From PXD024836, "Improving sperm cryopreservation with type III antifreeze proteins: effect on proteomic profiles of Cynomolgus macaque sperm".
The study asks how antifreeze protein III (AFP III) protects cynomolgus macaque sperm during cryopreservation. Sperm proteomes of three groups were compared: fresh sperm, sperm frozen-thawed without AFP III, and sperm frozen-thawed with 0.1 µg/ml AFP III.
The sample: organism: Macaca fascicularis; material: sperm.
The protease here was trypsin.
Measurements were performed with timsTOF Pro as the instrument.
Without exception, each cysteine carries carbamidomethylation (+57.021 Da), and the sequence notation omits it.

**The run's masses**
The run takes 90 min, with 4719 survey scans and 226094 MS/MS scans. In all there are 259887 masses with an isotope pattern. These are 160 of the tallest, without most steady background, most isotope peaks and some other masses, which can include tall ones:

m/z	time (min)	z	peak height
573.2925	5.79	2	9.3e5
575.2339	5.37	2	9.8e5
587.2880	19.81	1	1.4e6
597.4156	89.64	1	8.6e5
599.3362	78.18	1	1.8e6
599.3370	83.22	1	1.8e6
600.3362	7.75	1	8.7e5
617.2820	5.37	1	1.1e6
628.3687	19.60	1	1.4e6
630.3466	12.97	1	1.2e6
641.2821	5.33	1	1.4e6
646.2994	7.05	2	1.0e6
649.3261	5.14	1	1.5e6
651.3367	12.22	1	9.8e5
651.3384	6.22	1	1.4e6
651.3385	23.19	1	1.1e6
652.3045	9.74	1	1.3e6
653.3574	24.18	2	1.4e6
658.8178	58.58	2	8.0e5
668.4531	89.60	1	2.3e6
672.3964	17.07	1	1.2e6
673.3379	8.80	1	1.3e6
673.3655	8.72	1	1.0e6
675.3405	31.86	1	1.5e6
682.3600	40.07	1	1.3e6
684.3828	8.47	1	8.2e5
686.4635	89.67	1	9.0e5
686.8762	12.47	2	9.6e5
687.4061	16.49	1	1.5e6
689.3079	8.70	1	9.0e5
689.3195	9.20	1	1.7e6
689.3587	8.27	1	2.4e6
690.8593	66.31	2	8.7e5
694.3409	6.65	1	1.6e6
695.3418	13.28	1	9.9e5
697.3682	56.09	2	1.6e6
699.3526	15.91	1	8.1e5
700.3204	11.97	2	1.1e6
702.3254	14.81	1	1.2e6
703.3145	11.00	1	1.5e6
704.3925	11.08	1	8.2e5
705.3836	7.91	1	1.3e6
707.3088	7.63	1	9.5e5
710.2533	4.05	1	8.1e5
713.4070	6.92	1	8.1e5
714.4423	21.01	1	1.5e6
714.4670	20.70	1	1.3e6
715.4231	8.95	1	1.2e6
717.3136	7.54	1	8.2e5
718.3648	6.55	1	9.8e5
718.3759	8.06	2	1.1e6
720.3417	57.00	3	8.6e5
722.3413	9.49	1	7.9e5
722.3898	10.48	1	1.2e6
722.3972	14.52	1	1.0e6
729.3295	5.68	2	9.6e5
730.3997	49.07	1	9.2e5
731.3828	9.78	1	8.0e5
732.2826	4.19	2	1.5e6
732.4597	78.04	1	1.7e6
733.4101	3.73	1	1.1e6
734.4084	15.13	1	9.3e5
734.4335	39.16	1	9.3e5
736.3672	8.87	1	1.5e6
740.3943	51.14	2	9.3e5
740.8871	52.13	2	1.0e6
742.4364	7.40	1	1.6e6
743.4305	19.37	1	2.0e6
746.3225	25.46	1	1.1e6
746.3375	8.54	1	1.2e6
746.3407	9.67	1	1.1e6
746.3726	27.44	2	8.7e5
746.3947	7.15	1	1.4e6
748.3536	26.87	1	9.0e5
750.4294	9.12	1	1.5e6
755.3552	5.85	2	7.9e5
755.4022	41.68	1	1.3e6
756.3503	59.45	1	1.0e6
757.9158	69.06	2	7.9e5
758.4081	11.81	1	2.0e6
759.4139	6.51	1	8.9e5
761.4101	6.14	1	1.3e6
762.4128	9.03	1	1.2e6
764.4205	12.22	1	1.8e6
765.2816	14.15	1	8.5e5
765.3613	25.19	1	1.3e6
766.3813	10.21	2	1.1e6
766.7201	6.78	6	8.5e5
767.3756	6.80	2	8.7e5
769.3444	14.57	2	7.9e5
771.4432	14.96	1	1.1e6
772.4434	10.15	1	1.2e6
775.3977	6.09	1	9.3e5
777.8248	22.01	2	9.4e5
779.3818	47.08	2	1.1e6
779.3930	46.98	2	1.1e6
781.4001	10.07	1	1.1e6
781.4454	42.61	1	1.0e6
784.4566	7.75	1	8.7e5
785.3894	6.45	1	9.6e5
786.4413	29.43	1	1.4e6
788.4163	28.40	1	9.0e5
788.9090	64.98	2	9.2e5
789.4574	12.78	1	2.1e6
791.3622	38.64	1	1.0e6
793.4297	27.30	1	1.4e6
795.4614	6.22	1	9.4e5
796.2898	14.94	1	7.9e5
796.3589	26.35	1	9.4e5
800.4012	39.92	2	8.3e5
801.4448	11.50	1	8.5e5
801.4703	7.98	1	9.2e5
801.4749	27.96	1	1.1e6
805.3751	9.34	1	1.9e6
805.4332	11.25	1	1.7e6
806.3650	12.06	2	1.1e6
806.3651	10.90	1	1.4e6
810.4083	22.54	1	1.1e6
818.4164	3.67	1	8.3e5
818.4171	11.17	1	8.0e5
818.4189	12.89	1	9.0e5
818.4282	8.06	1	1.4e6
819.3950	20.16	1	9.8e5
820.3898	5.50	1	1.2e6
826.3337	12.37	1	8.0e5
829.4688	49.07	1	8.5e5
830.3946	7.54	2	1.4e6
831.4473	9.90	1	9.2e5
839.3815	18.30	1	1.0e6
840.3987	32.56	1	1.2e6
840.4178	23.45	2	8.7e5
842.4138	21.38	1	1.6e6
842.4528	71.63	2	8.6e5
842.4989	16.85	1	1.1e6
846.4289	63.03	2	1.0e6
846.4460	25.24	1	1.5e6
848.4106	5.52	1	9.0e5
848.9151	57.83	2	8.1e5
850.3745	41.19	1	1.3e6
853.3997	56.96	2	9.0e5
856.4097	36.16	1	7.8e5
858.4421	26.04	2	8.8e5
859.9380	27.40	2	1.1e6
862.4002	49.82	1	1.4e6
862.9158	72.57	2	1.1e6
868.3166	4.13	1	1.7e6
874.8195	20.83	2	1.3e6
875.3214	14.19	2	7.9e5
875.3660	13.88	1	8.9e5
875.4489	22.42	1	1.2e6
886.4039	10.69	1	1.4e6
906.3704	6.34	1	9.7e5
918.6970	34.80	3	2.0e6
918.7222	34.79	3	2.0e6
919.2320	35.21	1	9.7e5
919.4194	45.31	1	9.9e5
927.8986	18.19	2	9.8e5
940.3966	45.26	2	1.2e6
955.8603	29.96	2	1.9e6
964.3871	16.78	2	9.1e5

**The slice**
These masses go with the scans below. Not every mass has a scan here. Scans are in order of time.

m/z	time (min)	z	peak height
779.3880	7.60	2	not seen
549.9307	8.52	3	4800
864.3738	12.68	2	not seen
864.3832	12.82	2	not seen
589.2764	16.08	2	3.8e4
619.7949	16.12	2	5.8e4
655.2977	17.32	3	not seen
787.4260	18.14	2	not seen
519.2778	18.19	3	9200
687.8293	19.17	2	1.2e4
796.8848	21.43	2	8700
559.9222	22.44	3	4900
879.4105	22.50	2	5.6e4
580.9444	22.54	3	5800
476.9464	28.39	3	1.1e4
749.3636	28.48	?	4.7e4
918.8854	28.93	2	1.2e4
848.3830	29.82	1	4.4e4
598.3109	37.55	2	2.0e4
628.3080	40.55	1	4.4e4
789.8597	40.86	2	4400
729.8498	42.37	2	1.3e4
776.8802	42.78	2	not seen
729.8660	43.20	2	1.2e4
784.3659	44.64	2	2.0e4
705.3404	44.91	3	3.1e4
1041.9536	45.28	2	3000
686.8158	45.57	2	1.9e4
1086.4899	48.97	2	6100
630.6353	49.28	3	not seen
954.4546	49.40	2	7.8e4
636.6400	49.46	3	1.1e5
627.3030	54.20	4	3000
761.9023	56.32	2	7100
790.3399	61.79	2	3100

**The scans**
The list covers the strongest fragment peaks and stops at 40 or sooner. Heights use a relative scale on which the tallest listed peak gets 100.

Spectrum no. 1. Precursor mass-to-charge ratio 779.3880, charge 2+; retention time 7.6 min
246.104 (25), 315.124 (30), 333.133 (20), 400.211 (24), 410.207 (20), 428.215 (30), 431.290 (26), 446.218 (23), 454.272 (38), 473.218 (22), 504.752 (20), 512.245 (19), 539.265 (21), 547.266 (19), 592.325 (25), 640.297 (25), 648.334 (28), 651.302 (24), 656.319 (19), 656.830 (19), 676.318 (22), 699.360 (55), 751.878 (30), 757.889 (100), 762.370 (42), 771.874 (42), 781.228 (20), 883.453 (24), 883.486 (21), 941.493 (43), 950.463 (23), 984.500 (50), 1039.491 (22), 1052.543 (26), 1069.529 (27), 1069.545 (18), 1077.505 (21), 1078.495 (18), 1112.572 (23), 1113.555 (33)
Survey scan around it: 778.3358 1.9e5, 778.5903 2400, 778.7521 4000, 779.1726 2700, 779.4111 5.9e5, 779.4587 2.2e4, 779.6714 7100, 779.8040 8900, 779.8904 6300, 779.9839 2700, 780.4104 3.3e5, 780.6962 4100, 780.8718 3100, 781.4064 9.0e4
Annotation:
ion	m/z
y4	454.272
y7 +EEK[Carbamyl]	883.453
y8 +T	984.500
b3 +GST	246.104
b4 +S	333.133
b5 +I	446.218
b4-H2O	315.124
Assignment: GSTSIQTEEK[Carbamyl]IHGK
Confidence in the match: less likely

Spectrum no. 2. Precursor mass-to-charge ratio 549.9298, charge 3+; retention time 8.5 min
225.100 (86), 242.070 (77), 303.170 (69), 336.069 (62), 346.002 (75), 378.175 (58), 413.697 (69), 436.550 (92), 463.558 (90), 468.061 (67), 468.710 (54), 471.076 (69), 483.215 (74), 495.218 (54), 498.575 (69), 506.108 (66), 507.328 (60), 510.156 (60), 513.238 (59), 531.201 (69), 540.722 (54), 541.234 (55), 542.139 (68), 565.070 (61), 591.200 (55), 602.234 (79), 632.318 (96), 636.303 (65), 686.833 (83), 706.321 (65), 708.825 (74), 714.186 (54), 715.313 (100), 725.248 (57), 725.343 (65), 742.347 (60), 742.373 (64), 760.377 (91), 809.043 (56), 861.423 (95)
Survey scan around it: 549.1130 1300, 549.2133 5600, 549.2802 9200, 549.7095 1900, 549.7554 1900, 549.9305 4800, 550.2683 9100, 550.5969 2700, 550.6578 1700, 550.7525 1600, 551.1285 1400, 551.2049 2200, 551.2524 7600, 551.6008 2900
Annotation:
ion	m/z
y5	632.318
y6 +Q	760.377
y7 +T	861.423
y11++	636.303
y12++ +T	686.833
y6-H2O	742.373
Assignment: FQTSHSVTQNEELK
Confidence in the match: highly likely

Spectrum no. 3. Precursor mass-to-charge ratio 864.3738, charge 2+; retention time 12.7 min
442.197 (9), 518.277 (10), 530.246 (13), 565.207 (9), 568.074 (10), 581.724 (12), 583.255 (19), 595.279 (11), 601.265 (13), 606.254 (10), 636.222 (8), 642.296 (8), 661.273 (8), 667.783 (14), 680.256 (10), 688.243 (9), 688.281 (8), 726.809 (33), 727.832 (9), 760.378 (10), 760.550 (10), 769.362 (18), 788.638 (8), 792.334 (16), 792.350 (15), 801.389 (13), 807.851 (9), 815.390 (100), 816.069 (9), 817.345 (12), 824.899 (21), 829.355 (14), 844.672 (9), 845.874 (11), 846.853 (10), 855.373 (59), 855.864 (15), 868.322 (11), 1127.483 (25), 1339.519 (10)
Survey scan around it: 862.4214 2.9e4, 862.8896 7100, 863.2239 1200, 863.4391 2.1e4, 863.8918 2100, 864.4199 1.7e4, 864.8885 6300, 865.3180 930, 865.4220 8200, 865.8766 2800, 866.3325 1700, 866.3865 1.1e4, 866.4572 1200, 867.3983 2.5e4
Annotation:
ion	m/z
y4	518.277
y6 +QN	760.378
y9 +S[Phospho]VT	1127.483
y12++ +TSH	726.809
b5	601.265
b11	1339.519
y11-NH3++	667.783
b5-H2O	583.255
b7-H3PO4	769.362
precursor-H3PO4++	815.390
precursor-H2O++	855.373
precursor-NH3++	855.864
Assignment: FQTSHS[Phospho]VTQNEELK
Confidence in the match: about even
Other possibilities: FQTSHSVT[Phospho]QNEELK (less likely)
These differ only in where the modification sits.

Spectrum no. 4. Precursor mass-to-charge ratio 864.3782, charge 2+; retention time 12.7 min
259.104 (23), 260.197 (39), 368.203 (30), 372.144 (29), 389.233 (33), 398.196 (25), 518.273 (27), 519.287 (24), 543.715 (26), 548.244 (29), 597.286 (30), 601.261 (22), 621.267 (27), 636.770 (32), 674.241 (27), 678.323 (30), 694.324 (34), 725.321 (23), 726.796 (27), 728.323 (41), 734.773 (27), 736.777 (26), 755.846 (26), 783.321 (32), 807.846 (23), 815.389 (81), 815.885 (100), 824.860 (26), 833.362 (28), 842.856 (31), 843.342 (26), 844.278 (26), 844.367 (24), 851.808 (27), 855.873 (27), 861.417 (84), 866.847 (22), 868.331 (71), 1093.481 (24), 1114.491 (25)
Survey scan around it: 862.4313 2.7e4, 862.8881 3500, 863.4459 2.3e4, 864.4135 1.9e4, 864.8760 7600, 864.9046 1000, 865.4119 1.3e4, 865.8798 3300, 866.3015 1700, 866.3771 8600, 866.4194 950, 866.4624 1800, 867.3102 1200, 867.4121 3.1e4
Annotation:
ion	m/z
y2 +LK	260.197
y3 +E	389.233
y4 +E	518.273
y7 +TQN	861.417
b2-NH3	259.104
precursor-H3PO4++	815.389
precursor-NH3++	855.873
precursor-H3PO4++ isotope	815.885
Assignment: FQTSHS[Phospho]VTQNEELK
Confidence in the match: less likely
Other possibilities: FQTS[Phospho]HSVTQNEELK (less likely)
These differ only in where the modification sits.

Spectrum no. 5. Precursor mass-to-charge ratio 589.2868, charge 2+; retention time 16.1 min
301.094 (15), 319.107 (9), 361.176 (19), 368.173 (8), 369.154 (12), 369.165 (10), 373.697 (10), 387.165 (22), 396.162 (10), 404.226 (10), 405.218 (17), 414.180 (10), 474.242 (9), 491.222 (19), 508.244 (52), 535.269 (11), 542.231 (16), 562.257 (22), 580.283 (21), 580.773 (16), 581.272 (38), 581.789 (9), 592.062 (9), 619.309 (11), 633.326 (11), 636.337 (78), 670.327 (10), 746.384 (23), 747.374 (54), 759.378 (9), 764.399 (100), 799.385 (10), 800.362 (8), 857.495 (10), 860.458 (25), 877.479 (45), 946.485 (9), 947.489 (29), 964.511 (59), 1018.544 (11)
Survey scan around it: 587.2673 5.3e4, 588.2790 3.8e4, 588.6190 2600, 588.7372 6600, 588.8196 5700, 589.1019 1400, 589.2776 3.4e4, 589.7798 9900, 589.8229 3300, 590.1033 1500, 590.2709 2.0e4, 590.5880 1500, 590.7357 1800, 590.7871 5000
Annotation:
ion	m/z
y3 +GER	361.176
y4 +F	508.244
y5 +K	636.337
y6 +Q	764.399
y7 +L	877.479
y8 +S[Dehydrated]	946.485
b3 +CAS[Dehydrated]	301.094
b4 +L	414.180
b5 +Q	542.231
b6 +K	670.327
y4-NH3	491.222
y5-NH3	619.309
y6-H2O	746.384
y6-NH3	747.374
y6-H2O++	373.697
y7-NH3	860.458
b4-H2O	396.162
b7-H2O	799.385
b7-NH3	800.362
precursor-H2O++	580.283
precursor-NH3++	580.773
int QKF	404.226
Assignment: CAS[Dehydrated]LQKFGER
Confidence in the match: less likely
Other possibilities: CAS[Dehydrated]IQKFGER (less likely)
I/L variants: identical fragment masses.

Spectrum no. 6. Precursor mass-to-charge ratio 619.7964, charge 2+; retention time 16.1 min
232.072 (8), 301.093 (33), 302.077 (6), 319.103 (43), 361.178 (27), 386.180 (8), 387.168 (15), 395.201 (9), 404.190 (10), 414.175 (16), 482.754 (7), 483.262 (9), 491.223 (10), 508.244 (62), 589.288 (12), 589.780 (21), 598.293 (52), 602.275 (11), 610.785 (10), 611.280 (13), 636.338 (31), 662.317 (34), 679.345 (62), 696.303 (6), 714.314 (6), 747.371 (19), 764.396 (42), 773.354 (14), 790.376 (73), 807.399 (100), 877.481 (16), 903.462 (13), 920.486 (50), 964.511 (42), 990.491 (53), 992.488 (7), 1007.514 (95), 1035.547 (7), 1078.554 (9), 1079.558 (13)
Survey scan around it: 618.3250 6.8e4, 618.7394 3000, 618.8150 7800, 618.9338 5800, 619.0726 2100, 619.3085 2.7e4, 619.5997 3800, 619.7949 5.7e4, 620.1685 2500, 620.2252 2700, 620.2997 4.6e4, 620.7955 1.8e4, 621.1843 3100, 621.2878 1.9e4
Annotation:
ion	m/z
y3 +GER	361.178
y4 +F	508.244
y5 +K[Carbamyl]	679.345
y6 +Q	807.399
y7 +L	920.486
y8 +S	1007.514
y9 +A	1078.554
b2 +CA	232.072
b3 +S	319.103
y4-NH3	491.223
y5-NH3	662.317
y6-NH3	790.376
y6-H2O++	395.201
y7-NH3	903.462
y8-NH3	990.491
b3-H2O	301.093
b4-H2O	414.175
b6-NH3	714.314
precursor-H2O++	610.785
precursor-NH3++	611.280
Assignment: CASLQK[Carbamyl]FGER
Confidence in the match: about even
Other possibilities: CASIQK[Carbamyl]FGER (about even)
I/L variants: identical fragment masses.

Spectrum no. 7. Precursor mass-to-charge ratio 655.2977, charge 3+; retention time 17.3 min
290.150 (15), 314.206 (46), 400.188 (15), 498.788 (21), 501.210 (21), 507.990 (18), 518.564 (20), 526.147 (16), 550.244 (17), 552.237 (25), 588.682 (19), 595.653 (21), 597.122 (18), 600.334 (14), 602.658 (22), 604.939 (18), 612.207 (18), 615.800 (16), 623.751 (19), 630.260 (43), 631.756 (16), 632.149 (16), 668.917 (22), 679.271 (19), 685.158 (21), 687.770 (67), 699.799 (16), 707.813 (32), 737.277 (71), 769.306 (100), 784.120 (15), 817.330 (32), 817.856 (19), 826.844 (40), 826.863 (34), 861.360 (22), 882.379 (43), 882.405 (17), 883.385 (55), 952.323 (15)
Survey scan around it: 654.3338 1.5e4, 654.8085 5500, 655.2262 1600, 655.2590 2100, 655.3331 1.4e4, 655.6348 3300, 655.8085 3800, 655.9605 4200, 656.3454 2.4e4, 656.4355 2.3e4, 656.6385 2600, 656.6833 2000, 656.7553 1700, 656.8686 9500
Annotation:
ion	m/z
y4	501.210
y9++	550.244
y10++ +C	630.260
y11++ +D	687.770
y12++ +Y	769.306
y14++ +LL	882.405
b3 +SIL	314.206
y11-NH3++	679.271
y13-NH3++	817.330
b10-NH3++	615.800
Assignment: SILLYDCRPEESCHGK
Confidence in the match: highly likely

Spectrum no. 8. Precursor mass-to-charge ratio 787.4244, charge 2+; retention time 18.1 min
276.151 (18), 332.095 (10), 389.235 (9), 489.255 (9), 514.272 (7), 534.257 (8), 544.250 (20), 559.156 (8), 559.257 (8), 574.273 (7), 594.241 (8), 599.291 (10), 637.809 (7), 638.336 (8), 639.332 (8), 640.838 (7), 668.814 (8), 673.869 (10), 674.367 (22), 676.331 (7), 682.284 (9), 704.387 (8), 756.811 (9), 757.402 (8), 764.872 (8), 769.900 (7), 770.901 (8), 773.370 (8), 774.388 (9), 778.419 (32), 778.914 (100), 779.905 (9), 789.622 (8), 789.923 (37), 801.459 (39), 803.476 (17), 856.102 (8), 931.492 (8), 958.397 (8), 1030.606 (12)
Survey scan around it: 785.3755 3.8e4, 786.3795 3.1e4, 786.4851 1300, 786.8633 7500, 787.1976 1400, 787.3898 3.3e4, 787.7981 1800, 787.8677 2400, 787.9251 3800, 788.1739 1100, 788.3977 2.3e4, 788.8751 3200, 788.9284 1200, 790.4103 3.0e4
Annotation:
ion	m/z
y2 +EK	276.151
y3 +I	389.235
y7	801.459
y9 +TK	1030.606
y11++ +NM	638.336
y12++ +A	673.869
b5	544.250
b12-H2O++	640.838
precursor-H2O++	778.419
precursor-NH3++	778.914
Assignment: QVANMTKPTTIIEK
Confidence in the match: highly likely

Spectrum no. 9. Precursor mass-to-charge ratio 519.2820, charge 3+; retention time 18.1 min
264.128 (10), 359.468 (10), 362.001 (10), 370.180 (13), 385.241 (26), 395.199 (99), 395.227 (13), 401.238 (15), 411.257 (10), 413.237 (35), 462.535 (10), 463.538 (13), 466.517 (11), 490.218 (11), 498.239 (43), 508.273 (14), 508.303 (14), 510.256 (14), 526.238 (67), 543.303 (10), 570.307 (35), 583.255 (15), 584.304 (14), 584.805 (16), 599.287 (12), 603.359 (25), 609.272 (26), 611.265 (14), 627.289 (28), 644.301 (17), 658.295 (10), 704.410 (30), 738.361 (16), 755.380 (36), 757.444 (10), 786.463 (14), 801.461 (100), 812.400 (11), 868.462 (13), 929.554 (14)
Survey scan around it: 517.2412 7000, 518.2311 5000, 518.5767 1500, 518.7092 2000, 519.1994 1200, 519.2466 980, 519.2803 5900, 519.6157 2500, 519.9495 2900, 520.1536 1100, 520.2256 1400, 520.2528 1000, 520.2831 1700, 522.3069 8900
Annotation:
ion	m/z
y5	603.359
y6 +T	704.410
y7 +P	801.461
y7++	401.238
y8 +K	929.554
b6	627.289
b7 +K	755.380
b11++	584.304
b4-H2O	395.199
b5-H2O	526.238
b6-H2O	609.272
b7-NH3	738.361
a6	599.287
int PTTI	413.237
b11++ isotope	584.805
Assignment: QVANMT[Dehydrated]KPTTIIEK
Confidence in the match: less likely

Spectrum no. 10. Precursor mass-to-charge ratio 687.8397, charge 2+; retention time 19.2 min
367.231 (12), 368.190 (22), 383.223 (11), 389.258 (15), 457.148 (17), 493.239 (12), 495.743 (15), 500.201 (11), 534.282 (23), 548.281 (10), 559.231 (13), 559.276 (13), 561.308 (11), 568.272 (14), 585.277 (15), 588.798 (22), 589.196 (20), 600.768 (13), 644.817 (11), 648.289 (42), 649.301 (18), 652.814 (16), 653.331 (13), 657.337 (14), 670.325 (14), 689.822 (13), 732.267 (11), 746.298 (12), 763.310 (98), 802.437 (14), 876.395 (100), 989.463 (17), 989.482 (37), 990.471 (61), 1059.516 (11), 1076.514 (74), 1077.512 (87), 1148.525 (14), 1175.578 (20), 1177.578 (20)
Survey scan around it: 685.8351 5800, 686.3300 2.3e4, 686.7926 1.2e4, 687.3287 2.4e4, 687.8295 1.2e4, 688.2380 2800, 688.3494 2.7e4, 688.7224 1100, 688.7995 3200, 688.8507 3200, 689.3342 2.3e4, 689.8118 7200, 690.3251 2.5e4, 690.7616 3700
Annotation:
ion	m/z
y5	648.289
y6 +D	763.310
y7 +I	876.395
y8 +I	989.482
y9 +S	1076.514
y10 +V	1175.578
y6-NH3	746.298
b4-H2O	368.190
y9 isotope	1077.512
Assignment: AQVSIIDNTEER
Confidence in the match: almost certain

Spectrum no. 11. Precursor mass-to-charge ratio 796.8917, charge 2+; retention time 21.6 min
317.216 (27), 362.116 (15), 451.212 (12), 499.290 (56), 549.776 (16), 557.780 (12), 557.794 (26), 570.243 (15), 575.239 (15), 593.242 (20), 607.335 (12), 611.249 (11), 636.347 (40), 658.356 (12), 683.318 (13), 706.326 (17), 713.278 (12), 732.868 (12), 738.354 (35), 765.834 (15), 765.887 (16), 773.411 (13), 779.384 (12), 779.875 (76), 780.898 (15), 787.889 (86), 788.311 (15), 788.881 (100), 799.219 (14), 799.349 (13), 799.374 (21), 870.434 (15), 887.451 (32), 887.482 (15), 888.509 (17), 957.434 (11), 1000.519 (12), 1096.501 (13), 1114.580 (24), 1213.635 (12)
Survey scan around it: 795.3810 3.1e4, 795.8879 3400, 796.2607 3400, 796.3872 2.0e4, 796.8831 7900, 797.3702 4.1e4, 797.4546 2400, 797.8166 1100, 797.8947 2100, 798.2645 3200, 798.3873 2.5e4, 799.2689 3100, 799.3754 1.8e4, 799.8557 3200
Annotation:
ion	m/z
y5	499.290
y6 +H	636.347
y7 +H	773.411
y8 +N	887.451
y9 +L	1000.519
y10 +N	1114.580
y10++	557.794
y11 +V	1213.635
y11++	607.335
b5	593.242
b6 +L	706.326
b8 +NH	957.434
y8-NH3	870.434
b5-H2O	575.239
precursor-H2O++	787.889
Assignment: ESYVNLNHHGLGPR
Confidence in the match: highly likely

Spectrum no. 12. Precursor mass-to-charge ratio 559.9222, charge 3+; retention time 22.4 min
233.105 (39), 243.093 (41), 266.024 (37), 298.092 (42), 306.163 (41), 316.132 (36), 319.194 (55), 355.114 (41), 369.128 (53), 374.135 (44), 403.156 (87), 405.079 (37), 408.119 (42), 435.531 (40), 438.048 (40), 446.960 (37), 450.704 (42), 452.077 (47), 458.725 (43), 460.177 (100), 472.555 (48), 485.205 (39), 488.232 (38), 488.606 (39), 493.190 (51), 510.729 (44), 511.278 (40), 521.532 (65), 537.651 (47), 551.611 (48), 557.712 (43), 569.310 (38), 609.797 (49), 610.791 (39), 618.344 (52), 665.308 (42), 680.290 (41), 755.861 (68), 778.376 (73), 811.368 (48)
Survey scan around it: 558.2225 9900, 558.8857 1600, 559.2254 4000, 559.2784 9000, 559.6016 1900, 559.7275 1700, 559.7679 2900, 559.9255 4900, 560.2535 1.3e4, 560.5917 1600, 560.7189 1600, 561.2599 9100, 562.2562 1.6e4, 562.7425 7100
Annotation: -
Assignment: unidentified

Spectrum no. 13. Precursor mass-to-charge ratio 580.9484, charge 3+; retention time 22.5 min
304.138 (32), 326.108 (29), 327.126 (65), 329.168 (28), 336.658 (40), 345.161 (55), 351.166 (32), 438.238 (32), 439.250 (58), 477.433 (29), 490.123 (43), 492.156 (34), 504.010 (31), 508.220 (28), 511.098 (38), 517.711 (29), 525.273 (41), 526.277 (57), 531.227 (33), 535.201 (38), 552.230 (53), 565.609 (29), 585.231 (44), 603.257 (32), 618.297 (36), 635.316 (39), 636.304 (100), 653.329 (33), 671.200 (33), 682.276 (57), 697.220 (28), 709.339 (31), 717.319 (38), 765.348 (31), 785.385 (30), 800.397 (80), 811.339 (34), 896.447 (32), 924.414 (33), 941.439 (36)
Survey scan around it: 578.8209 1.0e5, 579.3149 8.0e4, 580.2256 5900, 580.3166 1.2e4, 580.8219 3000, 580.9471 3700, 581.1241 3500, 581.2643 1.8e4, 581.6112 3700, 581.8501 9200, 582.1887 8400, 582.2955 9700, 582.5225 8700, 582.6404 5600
Annotation:
ion	m/z
y4	438.238
y5 +S	525.273
y6 +Q	653.329
y7 +F	800.397
b6	717.319
b8 +Q[Ammonia-loss]L	941.439
y6-H2O	635.316
y6-NH3	636.304
y8-NH3	896.447
b5-H2O	552.230
b7-NH3	811.339
b8-NH3	924.414
int PDN	327.126
Assignment: DKPDNFQ[Ammonia-loss]LFQSPHGK
Confidence in the match: less likely
Other possibilities: DKPDN[Ammonia-loss]FQLFQSPHGK (less likely)
These differ only in where the modification sits.

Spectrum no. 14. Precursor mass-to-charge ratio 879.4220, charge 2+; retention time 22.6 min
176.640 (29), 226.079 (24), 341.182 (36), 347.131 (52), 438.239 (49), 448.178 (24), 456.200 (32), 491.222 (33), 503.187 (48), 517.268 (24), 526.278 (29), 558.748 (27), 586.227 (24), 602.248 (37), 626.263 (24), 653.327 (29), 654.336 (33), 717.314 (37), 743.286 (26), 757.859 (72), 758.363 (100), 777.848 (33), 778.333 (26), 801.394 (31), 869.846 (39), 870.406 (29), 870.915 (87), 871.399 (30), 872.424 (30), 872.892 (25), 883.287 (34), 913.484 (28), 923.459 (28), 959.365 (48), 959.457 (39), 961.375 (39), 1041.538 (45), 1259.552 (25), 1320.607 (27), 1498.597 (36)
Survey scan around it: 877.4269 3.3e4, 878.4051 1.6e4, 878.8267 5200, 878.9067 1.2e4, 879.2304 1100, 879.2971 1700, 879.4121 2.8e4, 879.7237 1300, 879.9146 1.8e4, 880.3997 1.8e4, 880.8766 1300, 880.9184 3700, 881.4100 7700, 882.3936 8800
Annotation:
ion	m/z
y4	438.239
y6 +QS	653.327
y8 +LF	913.484
y9 +Q	1041.538
y13++	757.859
b3 +DKP	341.182
b4 +D	456.200
b6 +NF	717.314
b11	1320.607
b13++ +PH	777.848
precursor-H2O++	870.406
precursor-NH3++	870.915
int QLFQ	517.268
int PDNFQ	602.248
y13++ isotope	758.363
Assignment: DKPDNFQLFQSPHGK
Confidence in the match: almost certain

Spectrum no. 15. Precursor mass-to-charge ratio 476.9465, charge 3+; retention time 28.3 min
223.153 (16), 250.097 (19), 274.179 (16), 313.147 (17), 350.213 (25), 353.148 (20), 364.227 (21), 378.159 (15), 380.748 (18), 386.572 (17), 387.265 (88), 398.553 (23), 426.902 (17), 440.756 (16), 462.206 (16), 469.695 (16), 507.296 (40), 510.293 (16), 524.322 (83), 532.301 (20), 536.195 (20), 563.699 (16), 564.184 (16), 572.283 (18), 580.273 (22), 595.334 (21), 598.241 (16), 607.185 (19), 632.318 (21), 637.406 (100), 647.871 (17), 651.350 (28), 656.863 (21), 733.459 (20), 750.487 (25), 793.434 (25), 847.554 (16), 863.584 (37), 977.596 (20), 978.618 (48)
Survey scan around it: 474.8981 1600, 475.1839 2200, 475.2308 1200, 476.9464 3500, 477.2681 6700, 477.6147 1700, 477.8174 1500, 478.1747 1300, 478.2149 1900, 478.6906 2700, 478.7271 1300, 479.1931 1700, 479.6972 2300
Annotation:
ion	m/z
y2 +VR	274.179
y3 +L	387.265
y4 +H	524.322
y5 +I	637.406
y6 +L	750.487
y4-NH3	507.296
y6-NH3	733.459
y11-NH3++	656.863
int HLV	350.213
int LIH	364.227
Assignment: VNTHNLLIHLVR
Confidence in the match: highly likely

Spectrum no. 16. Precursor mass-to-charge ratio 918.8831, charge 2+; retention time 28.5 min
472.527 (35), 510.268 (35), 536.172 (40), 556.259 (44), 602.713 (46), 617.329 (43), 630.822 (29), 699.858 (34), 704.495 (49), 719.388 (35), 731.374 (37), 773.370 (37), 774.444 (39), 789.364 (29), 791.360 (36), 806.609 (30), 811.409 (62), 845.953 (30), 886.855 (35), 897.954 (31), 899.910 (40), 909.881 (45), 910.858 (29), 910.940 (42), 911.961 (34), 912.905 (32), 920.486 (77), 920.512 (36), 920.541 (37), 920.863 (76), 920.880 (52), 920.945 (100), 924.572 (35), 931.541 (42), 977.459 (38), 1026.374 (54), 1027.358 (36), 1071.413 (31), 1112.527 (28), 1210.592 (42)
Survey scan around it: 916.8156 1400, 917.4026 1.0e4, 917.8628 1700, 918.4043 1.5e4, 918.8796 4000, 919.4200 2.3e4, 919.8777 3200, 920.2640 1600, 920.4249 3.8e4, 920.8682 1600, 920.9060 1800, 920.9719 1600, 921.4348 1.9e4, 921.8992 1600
Annotation: -
Assignment: unknown

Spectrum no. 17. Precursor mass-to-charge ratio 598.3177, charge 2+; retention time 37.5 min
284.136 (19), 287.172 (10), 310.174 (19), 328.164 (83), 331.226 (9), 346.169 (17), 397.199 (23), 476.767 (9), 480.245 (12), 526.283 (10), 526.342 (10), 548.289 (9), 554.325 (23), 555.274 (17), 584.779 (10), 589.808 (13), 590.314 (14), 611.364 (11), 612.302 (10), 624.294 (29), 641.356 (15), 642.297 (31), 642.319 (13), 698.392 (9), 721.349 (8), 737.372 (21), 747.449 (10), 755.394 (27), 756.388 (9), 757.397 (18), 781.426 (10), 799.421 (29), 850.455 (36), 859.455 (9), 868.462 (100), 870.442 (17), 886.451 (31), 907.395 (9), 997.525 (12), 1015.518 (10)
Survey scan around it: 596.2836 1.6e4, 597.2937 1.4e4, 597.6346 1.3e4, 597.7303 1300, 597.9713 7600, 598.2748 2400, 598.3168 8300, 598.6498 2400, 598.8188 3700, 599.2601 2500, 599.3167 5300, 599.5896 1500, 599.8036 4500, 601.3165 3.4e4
Annotation:
ion	m/z
y2 +YK	310.174
y3 +S	397.199
y5 +GT	555.274
y6 +S[Dehydrated]	624.294
y7 +L	737.372
y8 +L	850.455
y9 +F	997.525
b3 +TPF	346.169
b6 +LLS[Dehydrated]	641.356
b7 +G	698.392
b8 +T	799.421
b9 +S	886.451
y4-H2O	480.245
b3-H2O	328.164
b5-H2O	554.325
b8-H2O	781.426
b9-H2O	868.462
precursor-NH3++	589.808
precursor-NH3++ isotope	590.314
Assignment: TPFLLS[Dehydrated]GTSYK
Confidence in the match: about even
Other possibilities: T[Dehydrated]PFLLSGTSYK (less likely); TPFLLSGT[Dehydrated]SYK (less likely)
These differ only in where the modification sits.

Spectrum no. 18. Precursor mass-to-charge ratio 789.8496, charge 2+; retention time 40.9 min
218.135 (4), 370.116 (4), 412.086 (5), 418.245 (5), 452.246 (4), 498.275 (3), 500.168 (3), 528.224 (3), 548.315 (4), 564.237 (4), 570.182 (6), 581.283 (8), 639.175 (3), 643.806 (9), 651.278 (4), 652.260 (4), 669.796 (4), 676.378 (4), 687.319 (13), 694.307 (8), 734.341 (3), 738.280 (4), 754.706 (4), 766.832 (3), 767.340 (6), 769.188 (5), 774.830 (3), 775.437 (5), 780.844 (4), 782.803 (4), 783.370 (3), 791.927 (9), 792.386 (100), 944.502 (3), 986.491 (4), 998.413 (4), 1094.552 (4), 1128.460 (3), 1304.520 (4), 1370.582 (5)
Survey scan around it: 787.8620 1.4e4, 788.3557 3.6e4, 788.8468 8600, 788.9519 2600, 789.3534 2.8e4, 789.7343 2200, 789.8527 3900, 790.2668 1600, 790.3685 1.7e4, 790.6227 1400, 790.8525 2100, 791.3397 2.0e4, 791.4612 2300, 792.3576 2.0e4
Annotation: -
Assignment: none found

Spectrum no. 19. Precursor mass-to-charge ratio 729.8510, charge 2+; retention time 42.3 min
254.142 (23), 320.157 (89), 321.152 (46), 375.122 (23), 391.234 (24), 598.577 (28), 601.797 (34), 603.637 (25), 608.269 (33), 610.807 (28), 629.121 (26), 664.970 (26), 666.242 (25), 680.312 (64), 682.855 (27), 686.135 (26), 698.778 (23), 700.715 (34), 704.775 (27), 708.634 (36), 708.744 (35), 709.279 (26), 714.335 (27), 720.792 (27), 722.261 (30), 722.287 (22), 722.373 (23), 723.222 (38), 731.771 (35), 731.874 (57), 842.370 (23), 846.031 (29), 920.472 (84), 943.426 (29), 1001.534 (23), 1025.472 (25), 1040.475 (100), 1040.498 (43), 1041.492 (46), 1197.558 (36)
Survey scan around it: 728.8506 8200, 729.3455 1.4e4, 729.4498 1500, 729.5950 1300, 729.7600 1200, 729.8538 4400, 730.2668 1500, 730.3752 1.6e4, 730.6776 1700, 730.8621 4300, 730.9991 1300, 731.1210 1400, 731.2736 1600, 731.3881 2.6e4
Annotation:
ion	m/z
y5	608.269
y7 +PH	842.370
y8 +T	943.426
y9 +P	1040.498
y12++ +YGV	680.312
b3 +VYG	320.157
y9 isotope	1041.492
Assignment: VYGVPTPHFNDGR
Confidence in the match: highly likely

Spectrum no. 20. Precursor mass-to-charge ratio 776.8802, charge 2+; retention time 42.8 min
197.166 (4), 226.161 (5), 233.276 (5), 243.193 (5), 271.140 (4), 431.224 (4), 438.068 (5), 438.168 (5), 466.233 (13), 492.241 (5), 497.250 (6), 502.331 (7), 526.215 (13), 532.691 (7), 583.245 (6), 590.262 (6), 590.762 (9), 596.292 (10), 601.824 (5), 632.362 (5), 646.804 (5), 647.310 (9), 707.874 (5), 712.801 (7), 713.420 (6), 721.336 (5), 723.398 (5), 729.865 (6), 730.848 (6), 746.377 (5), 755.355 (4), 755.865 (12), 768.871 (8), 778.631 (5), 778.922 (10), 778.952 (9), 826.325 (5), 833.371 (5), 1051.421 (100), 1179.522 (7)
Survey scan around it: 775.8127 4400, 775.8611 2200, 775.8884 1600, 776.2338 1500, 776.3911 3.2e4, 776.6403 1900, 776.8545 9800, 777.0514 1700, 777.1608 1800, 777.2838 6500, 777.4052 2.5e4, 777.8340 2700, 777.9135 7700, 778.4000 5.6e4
Annotation:
ion	m/z
y3 +YQR	466.233
y8	1051.421
y8++	526.215
y9 +K	1179.522
y9++	590.262
y10++ +L	646.804
b4	502.331
Assignment: LFLKPEDEDYQR
Confidence in the match: more likely than not

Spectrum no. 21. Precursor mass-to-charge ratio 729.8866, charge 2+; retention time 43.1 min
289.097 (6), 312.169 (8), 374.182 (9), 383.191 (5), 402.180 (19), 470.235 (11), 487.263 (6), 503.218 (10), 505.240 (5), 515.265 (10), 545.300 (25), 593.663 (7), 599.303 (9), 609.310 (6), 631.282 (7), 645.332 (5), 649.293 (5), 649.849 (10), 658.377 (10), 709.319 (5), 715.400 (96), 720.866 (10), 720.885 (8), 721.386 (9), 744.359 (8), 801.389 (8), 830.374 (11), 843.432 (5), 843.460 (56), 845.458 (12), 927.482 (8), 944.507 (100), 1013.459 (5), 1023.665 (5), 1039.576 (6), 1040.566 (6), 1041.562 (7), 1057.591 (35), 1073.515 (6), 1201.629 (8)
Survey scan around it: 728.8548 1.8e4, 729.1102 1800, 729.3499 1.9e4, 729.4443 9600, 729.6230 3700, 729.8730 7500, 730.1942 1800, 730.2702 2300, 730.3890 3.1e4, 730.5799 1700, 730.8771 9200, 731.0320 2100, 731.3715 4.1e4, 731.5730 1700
Annotation: -
Assignment: no peptide assigned

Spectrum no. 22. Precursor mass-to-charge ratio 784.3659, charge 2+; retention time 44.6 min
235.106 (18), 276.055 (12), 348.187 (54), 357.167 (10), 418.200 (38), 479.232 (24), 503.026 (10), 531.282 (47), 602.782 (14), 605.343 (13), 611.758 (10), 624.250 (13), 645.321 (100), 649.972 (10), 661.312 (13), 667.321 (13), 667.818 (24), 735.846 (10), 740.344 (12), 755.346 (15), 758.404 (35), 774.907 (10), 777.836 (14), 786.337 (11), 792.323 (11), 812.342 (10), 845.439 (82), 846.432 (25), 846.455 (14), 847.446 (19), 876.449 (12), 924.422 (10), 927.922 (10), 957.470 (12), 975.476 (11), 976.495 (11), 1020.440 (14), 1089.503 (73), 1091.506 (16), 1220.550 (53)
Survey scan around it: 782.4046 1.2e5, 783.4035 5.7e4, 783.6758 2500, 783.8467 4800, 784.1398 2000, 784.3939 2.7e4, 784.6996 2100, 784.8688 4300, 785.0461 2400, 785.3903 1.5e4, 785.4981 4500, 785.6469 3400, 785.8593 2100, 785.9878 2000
Annotation:
ion	m/z
y3 +ENR	418.200
y4 +L	531.282
y5 +N	645.321
y6 +L	758.404
y7 +S	845.439
y9 +DE	1089.503
y10 +M	1220.550
y11++ +L	667.321
b2 +AY	235.106
b3 +L	348.187
b4 +M	479.232
y8-NH3	957.470
y12-NH3++	740.344
b7-H2O	792.323
b9-NH3	1020.440
Assignment: AYLMDESLNLENR
Confidence in the match: almost certain

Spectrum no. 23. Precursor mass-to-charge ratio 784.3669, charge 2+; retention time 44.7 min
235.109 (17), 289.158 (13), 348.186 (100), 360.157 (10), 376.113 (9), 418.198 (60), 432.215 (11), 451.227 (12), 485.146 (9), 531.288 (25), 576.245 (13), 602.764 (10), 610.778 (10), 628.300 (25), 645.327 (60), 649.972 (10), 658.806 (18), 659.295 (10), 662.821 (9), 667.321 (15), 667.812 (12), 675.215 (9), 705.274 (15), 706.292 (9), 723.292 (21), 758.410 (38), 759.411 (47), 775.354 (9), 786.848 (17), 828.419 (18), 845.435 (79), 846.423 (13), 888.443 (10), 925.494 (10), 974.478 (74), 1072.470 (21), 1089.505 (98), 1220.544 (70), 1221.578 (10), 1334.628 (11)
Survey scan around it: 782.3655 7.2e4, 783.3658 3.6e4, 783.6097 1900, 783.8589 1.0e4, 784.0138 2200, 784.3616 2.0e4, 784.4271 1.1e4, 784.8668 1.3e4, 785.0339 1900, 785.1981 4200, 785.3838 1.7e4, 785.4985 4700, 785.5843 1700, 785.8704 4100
The same precursor as scan 22 and at about the same time. Shared peaks include that scan's y3, y4, y5, y6, y7, y9, y10 and y11++.
Annotation:
ion	m/z
y2 +NR	289.158
y3 +E	418.198
y4 +L	531.288
y5 +N	645.327
y6 +L	758.410
y7 +S	845.435
y8 +E	974.478
y9 +D	1089.505
y10 +M	1220.544
y10++	610.778
y11++ +L	667.321
b2 +AY	235.109
b3 +L	348.186
b6 +MDE	723.292
y5-NH3	628.300
y7-NH3	828.419
y9-NH3	1072.470
y11-NH3++	658.806
b5-H2O	576.245
b6-H2O	705.274
precursor-H2O++	775.354
int LMD	360.157
int MDE	376.113
Assignment: AYLMDESLNLENR
Confidence in the match: almost certain

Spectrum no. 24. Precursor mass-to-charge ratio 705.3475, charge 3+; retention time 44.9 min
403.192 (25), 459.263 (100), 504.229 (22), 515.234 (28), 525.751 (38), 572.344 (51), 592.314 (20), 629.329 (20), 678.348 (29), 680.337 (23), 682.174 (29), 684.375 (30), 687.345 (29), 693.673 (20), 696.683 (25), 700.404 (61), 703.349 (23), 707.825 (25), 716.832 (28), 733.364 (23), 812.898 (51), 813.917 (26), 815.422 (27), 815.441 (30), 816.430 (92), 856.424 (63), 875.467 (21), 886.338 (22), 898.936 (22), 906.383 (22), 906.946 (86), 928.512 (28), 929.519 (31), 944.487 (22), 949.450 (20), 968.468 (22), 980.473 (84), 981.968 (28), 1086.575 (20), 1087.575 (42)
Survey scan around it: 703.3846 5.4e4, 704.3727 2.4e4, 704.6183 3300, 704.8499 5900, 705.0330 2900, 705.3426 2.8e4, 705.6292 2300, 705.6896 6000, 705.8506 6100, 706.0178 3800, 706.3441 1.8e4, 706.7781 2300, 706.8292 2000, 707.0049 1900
Annotation:
ion	m/z
y4	459.263
y5 +I	572.344
y6 +Q	700.404
y7 +D	815.441
y8 +L	928.512
y10 +SA	1086.575
y15++	812.898
y16++ +S	856.424
y17++ +T	906.946
y18++ +F	980.473
b4	403.192
b7 +SNV	703.349
b14++	707.825
y8 isotope	929.519
Assignment: GPFTSNVGHMSALDQIGQVR
Confidence in the match: almost certain

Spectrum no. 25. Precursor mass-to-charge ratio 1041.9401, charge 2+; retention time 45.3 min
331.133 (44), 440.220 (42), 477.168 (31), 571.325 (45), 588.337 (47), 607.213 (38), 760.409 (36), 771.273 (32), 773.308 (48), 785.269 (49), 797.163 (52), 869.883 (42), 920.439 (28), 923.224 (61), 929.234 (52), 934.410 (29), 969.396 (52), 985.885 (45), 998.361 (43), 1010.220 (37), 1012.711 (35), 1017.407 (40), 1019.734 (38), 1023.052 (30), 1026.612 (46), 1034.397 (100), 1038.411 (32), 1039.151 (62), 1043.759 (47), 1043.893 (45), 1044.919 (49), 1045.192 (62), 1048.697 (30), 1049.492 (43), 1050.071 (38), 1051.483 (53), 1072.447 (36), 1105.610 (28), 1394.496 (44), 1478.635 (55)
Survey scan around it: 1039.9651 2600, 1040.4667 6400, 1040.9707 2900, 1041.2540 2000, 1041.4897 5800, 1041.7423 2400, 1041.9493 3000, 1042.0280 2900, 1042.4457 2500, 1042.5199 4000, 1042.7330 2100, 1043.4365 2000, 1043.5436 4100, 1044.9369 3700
Annotation:
ion	m/z
y5	588.337
y7 +AT	760.409
y8 +C	920.439
y9 +E	1049.492
y13	1478.635
b4	477.168
b9	1034.397
b12 +ECA	1394.496
Assignment: SEEMQQDSVECATQALEK
Confidence in the match: more likely than not

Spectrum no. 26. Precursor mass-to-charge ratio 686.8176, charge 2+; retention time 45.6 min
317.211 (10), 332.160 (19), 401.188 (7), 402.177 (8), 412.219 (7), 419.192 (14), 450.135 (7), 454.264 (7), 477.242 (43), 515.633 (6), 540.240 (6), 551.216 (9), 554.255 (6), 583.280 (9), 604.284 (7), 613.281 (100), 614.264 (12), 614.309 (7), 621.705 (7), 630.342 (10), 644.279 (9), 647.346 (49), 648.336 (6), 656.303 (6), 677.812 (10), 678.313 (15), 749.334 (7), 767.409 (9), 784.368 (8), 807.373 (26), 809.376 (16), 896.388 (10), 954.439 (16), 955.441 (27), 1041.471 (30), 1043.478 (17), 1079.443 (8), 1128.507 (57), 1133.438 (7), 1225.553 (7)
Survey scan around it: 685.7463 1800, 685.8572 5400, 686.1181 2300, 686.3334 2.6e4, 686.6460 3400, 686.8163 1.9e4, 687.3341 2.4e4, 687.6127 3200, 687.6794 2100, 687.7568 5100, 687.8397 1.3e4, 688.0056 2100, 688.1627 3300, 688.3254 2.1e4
Annotation:
ion	m/z
y3 +GLK	317.211
y4 +C	477.242
y6 +GI	647.346
y7 +C	807.373
y8 +F	954.439
y9 +S	1041.471
y10 +S	1128.507
y11 +P	1225.553
y11++	613.281
b3 +FPS	332.160
b4 +S	419.192
b8	896.388
y11-H2O++	604.284
precursor-H2O++	677.812
precursor-H2O++ isotope	678.313
Assignment: FPSSFCGICGLK
Confidence in the match: almost certain

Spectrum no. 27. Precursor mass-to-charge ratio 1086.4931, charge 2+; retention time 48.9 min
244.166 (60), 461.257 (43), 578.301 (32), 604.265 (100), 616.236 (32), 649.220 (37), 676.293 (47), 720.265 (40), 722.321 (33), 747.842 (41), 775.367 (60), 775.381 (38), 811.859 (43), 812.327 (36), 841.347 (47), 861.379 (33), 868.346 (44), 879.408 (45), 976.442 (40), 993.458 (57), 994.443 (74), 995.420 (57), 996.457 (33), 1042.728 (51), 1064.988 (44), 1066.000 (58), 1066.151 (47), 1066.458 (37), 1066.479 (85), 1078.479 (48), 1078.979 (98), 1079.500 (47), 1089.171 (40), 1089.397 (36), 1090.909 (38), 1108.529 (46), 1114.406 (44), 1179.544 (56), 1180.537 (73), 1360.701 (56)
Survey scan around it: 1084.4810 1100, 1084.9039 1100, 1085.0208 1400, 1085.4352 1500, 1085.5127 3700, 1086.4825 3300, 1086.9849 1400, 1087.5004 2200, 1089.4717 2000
Annotation:
ion	m/z
y2 +PK	244.166
y6	604.265
y7 +K[Carbamyl]	775.381
y9 +SM	993.458
b10	1066.458
b11 +I	1179.544
y9-NH3	976.442
Assignment: AQDTAESYSLISMK[Carbamyl]GMGDPK
Confidence in the match: less likely

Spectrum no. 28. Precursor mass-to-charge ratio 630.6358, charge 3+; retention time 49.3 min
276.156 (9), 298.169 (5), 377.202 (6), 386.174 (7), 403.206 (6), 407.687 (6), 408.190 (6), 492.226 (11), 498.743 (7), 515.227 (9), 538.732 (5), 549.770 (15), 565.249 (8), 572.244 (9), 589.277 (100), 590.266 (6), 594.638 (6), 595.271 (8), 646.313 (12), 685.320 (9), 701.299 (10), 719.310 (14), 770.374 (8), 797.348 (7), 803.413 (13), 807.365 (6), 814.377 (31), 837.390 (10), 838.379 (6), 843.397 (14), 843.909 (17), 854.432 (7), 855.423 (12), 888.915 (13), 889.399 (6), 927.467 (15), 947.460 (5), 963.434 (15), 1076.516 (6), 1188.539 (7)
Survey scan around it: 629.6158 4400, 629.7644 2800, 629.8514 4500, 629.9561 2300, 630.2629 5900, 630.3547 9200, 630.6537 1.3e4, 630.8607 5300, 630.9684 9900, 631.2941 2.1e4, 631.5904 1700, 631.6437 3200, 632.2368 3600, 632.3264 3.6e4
Annotation:
ion	m/z
y2 +EK	276.156
y3 +T	377.202
y4 +D	492.226
y5 +P	589.277
y7 +TL	803.413
y8 +C	963.434
y9 +I	1076.516
y15++	888.915
b7	814.377
b7++	407.687
b8 +I	927.467
b10 +CT	1188.539
y5-NH3	572.244
b7++ isotope	408.190
Assignment: LFT[Dehydrated]FHADICTLPDTEK
Confidence in the match: about even
Other possibilities: LFTFHAD[Dehydrated]ICTLPDTEK (less likely)
These differ only in where the modification sits.

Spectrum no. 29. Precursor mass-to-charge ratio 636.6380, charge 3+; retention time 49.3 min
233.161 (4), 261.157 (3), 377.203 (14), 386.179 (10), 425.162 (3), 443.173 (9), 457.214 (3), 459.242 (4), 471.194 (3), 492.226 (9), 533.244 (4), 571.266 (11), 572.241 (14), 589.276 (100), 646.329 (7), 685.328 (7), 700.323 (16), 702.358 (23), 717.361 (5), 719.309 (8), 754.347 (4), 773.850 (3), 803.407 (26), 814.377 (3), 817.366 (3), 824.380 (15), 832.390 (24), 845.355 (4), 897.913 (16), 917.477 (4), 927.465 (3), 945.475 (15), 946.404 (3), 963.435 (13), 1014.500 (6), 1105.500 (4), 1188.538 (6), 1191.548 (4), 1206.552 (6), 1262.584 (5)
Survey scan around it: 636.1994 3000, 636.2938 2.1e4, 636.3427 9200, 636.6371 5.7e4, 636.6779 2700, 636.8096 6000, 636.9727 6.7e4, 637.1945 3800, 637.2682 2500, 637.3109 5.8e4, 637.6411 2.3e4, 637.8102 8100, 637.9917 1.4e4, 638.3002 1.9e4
Annotation:
ion	m/z
y3 +TEK	377.203
y4 +D	492.226
y5 +P	589.276
y6 +L	702.358
y7 +T	803.407
y8 +C	963.435
y10 +DI	1191.548
y11 +A	1262.584
y12++ +H	700.323
y13++ +F	773.850
y14++ +T	824.380
y15++ +F	897.913
b2 +LF	261.157
b5 +TFH	646.329
b6 +A	717.361
b7 +D	832.390
b8 +I	945.475
b9 +C	1105.500
b10 +T	1206.552
y5-H2O	571.266
y6-NH3	685.328
y8-NH3	946.404
b7-H2O	814.377
b8-H2O	927.465
b10-H2O	1188.538
a2	233.161
a8	917.477
int TFH	386.179
int PDTE	443.173
int TFHA	457.214
int FHAD	471.194
int FTFH	533.244
Assignment: LFTFHADICTLPDTEK
Confidence in the match: almost certain

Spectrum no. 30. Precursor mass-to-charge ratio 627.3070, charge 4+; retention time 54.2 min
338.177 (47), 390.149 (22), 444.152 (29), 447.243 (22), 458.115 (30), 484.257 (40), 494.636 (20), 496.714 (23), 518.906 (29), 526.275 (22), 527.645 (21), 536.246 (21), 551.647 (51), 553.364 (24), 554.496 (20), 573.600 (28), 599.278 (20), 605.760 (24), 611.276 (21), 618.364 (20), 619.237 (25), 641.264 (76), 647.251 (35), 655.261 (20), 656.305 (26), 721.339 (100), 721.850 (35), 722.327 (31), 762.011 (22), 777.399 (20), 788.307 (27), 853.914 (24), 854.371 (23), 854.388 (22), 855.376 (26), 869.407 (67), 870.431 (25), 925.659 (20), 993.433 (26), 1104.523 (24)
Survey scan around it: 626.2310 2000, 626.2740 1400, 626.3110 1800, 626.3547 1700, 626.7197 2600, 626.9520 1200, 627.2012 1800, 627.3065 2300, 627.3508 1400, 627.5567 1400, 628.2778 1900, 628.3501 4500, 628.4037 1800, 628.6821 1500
Annotation:
ion	m/z
y2 +YR	338.177
y5 +MGD	641.264
y7 +NV	854.388
b8	869.407
y6-H2O	722.327
y11-NH3++	656.305
int PLCI	484.257
Assignment: VPLCIDGNPVLLSHHNVMGDYR
Confidence in the match: less likely

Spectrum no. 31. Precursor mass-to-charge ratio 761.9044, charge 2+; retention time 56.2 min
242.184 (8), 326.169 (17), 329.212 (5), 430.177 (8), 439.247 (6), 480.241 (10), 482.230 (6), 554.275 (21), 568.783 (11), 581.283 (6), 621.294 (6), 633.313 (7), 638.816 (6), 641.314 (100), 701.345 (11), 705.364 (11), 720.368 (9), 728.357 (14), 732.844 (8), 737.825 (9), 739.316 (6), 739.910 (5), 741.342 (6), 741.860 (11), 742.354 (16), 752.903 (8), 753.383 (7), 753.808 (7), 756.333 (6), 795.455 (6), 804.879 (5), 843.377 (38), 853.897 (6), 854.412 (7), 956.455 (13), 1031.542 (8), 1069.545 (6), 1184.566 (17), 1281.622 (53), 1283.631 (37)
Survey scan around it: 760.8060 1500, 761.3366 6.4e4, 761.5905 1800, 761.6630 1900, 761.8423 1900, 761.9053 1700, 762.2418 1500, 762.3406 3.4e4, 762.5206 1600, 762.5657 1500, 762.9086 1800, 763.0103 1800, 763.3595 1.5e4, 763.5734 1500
Annotation:
ion	m/z
y4	480.241
y5 +T	581.283
y6 +F	728.357
y7 +D	843.377
y8 +L	956.455
y9 +L	1069.545
y10 +D	1184.566
y11 +P	1281.622
y11++	641.314
y12++ +K	705.364
b2 +LK	242.184
b7	795.455
precursor-H2O++	752.903
precursor-NH3++	753.383
int PDL	326.169
int PDLL	439.247
int PDLLD	554.275
int PDLLDF	701.345
Assignment: LKPDLLDFTFEGK
Confidence in the match: almost certain

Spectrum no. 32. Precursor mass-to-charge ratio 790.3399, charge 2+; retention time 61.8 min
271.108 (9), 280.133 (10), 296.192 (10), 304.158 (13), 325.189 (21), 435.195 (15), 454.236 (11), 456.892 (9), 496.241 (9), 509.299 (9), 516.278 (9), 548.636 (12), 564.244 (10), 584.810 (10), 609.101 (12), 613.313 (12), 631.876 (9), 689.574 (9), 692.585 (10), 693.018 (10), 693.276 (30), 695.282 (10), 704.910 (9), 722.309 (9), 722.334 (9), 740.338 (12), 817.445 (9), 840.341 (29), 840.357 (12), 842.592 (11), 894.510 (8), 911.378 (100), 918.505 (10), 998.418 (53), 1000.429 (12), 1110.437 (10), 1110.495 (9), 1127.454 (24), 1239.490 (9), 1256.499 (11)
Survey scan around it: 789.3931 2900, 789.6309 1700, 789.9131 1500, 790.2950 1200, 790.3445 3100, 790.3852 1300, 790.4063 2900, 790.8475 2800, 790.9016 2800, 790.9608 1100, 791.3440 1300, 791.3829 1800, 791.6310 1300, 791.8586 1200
Annotation:
ion	m/z
y2 +ER	304.158
y3 +M	435.195
y4 +E	564.244
y5 +E	693.276
y6 +F	840.357
y7 +A	911.378
y8 +S	998.418
y9 +E	1127.454
y10 +E	1256.499
b7	740.338
y9-NH3	1110.437
y10-NH3	1239.490
b7-H2O	722.334
a3	296.192
Assignment: [Gln->pyro-Glu]-QVLEESAFEEMER
Confidence in the match: almost certain

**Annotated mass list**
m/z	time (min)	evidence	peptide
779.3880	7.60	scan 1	GSTSIQTEEK[Carbamyl]IHGK (only a guess)
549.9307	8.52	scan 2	FQTSHSVTQNEELK
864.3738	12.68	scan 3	FQTSHS[Phospho]VTQNEELK (only a guess)
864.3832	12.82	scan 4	FQTSHS[Phospho]VTQNEELK (only a guess)
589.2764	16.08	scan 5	CAS[Dehydrated]LQKFGER (only a guess)
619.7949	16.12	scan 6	CASLQK[Carbamyl]FGER (I or L uncertain)
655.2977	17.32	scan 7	SILLYDCRPEESCHGK
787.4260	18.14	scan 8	QVANMTKPTTIIEK
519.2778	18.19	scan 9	QVANMT[Dehydrated]KPTTIIEK (only a guess)
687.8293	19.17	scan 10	AQVSIIDNTEER
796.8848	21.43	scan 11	ESYVNLNHHGLGPR
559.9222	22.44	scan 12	unknown
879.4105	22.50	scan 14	DKPDNFQLFQSPHGK
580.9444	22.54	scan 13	DKPDNFQ[Ammonia-loss]LFQSPHGK (only a guess)
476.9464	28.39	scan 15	VNTHNLLIHLVR
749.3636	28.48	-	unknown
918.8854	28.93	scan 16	unknown
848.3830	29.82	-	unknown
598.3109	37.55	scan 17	TPFLLS[Dehydrated]GTSYK (uncertain)
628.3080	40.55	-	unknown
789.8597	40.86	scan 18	unknown
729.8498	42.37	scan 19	VYGVPTPHFNDGR
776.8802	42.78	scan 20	LFLKPEDEDYQR (uncertain)
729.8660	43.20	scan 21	unknown
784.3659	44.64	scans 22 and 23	AYLMDESLNLENR
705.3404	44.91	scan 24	GPFTSNVGHMSALDQIGQVR
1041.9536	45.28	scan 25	SEEMQQDSVECATQALEK (uncertain)
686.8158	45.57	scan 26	FPSSFCGICGLK
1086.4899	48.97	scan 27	AQDTAESYSLISMK[Carbamyl]GMGDPK (only a guess)
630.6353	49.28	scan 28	LFT[Dehydrated]FHADICTLPDTEK (site uncertain)
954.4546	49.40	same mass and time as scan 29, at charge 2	LFTFHADICTLPDTEK
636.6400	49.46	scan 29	LFTFHADICTLPDTEK
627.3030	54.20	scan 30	VPLCIDGNPVLLSHHNVMGDYR (only a guess)
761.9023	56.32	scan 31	LKPDLLDFTFEGK
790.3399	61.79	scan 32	[Gln->pyro-Glu]-QVLEESAFEEMER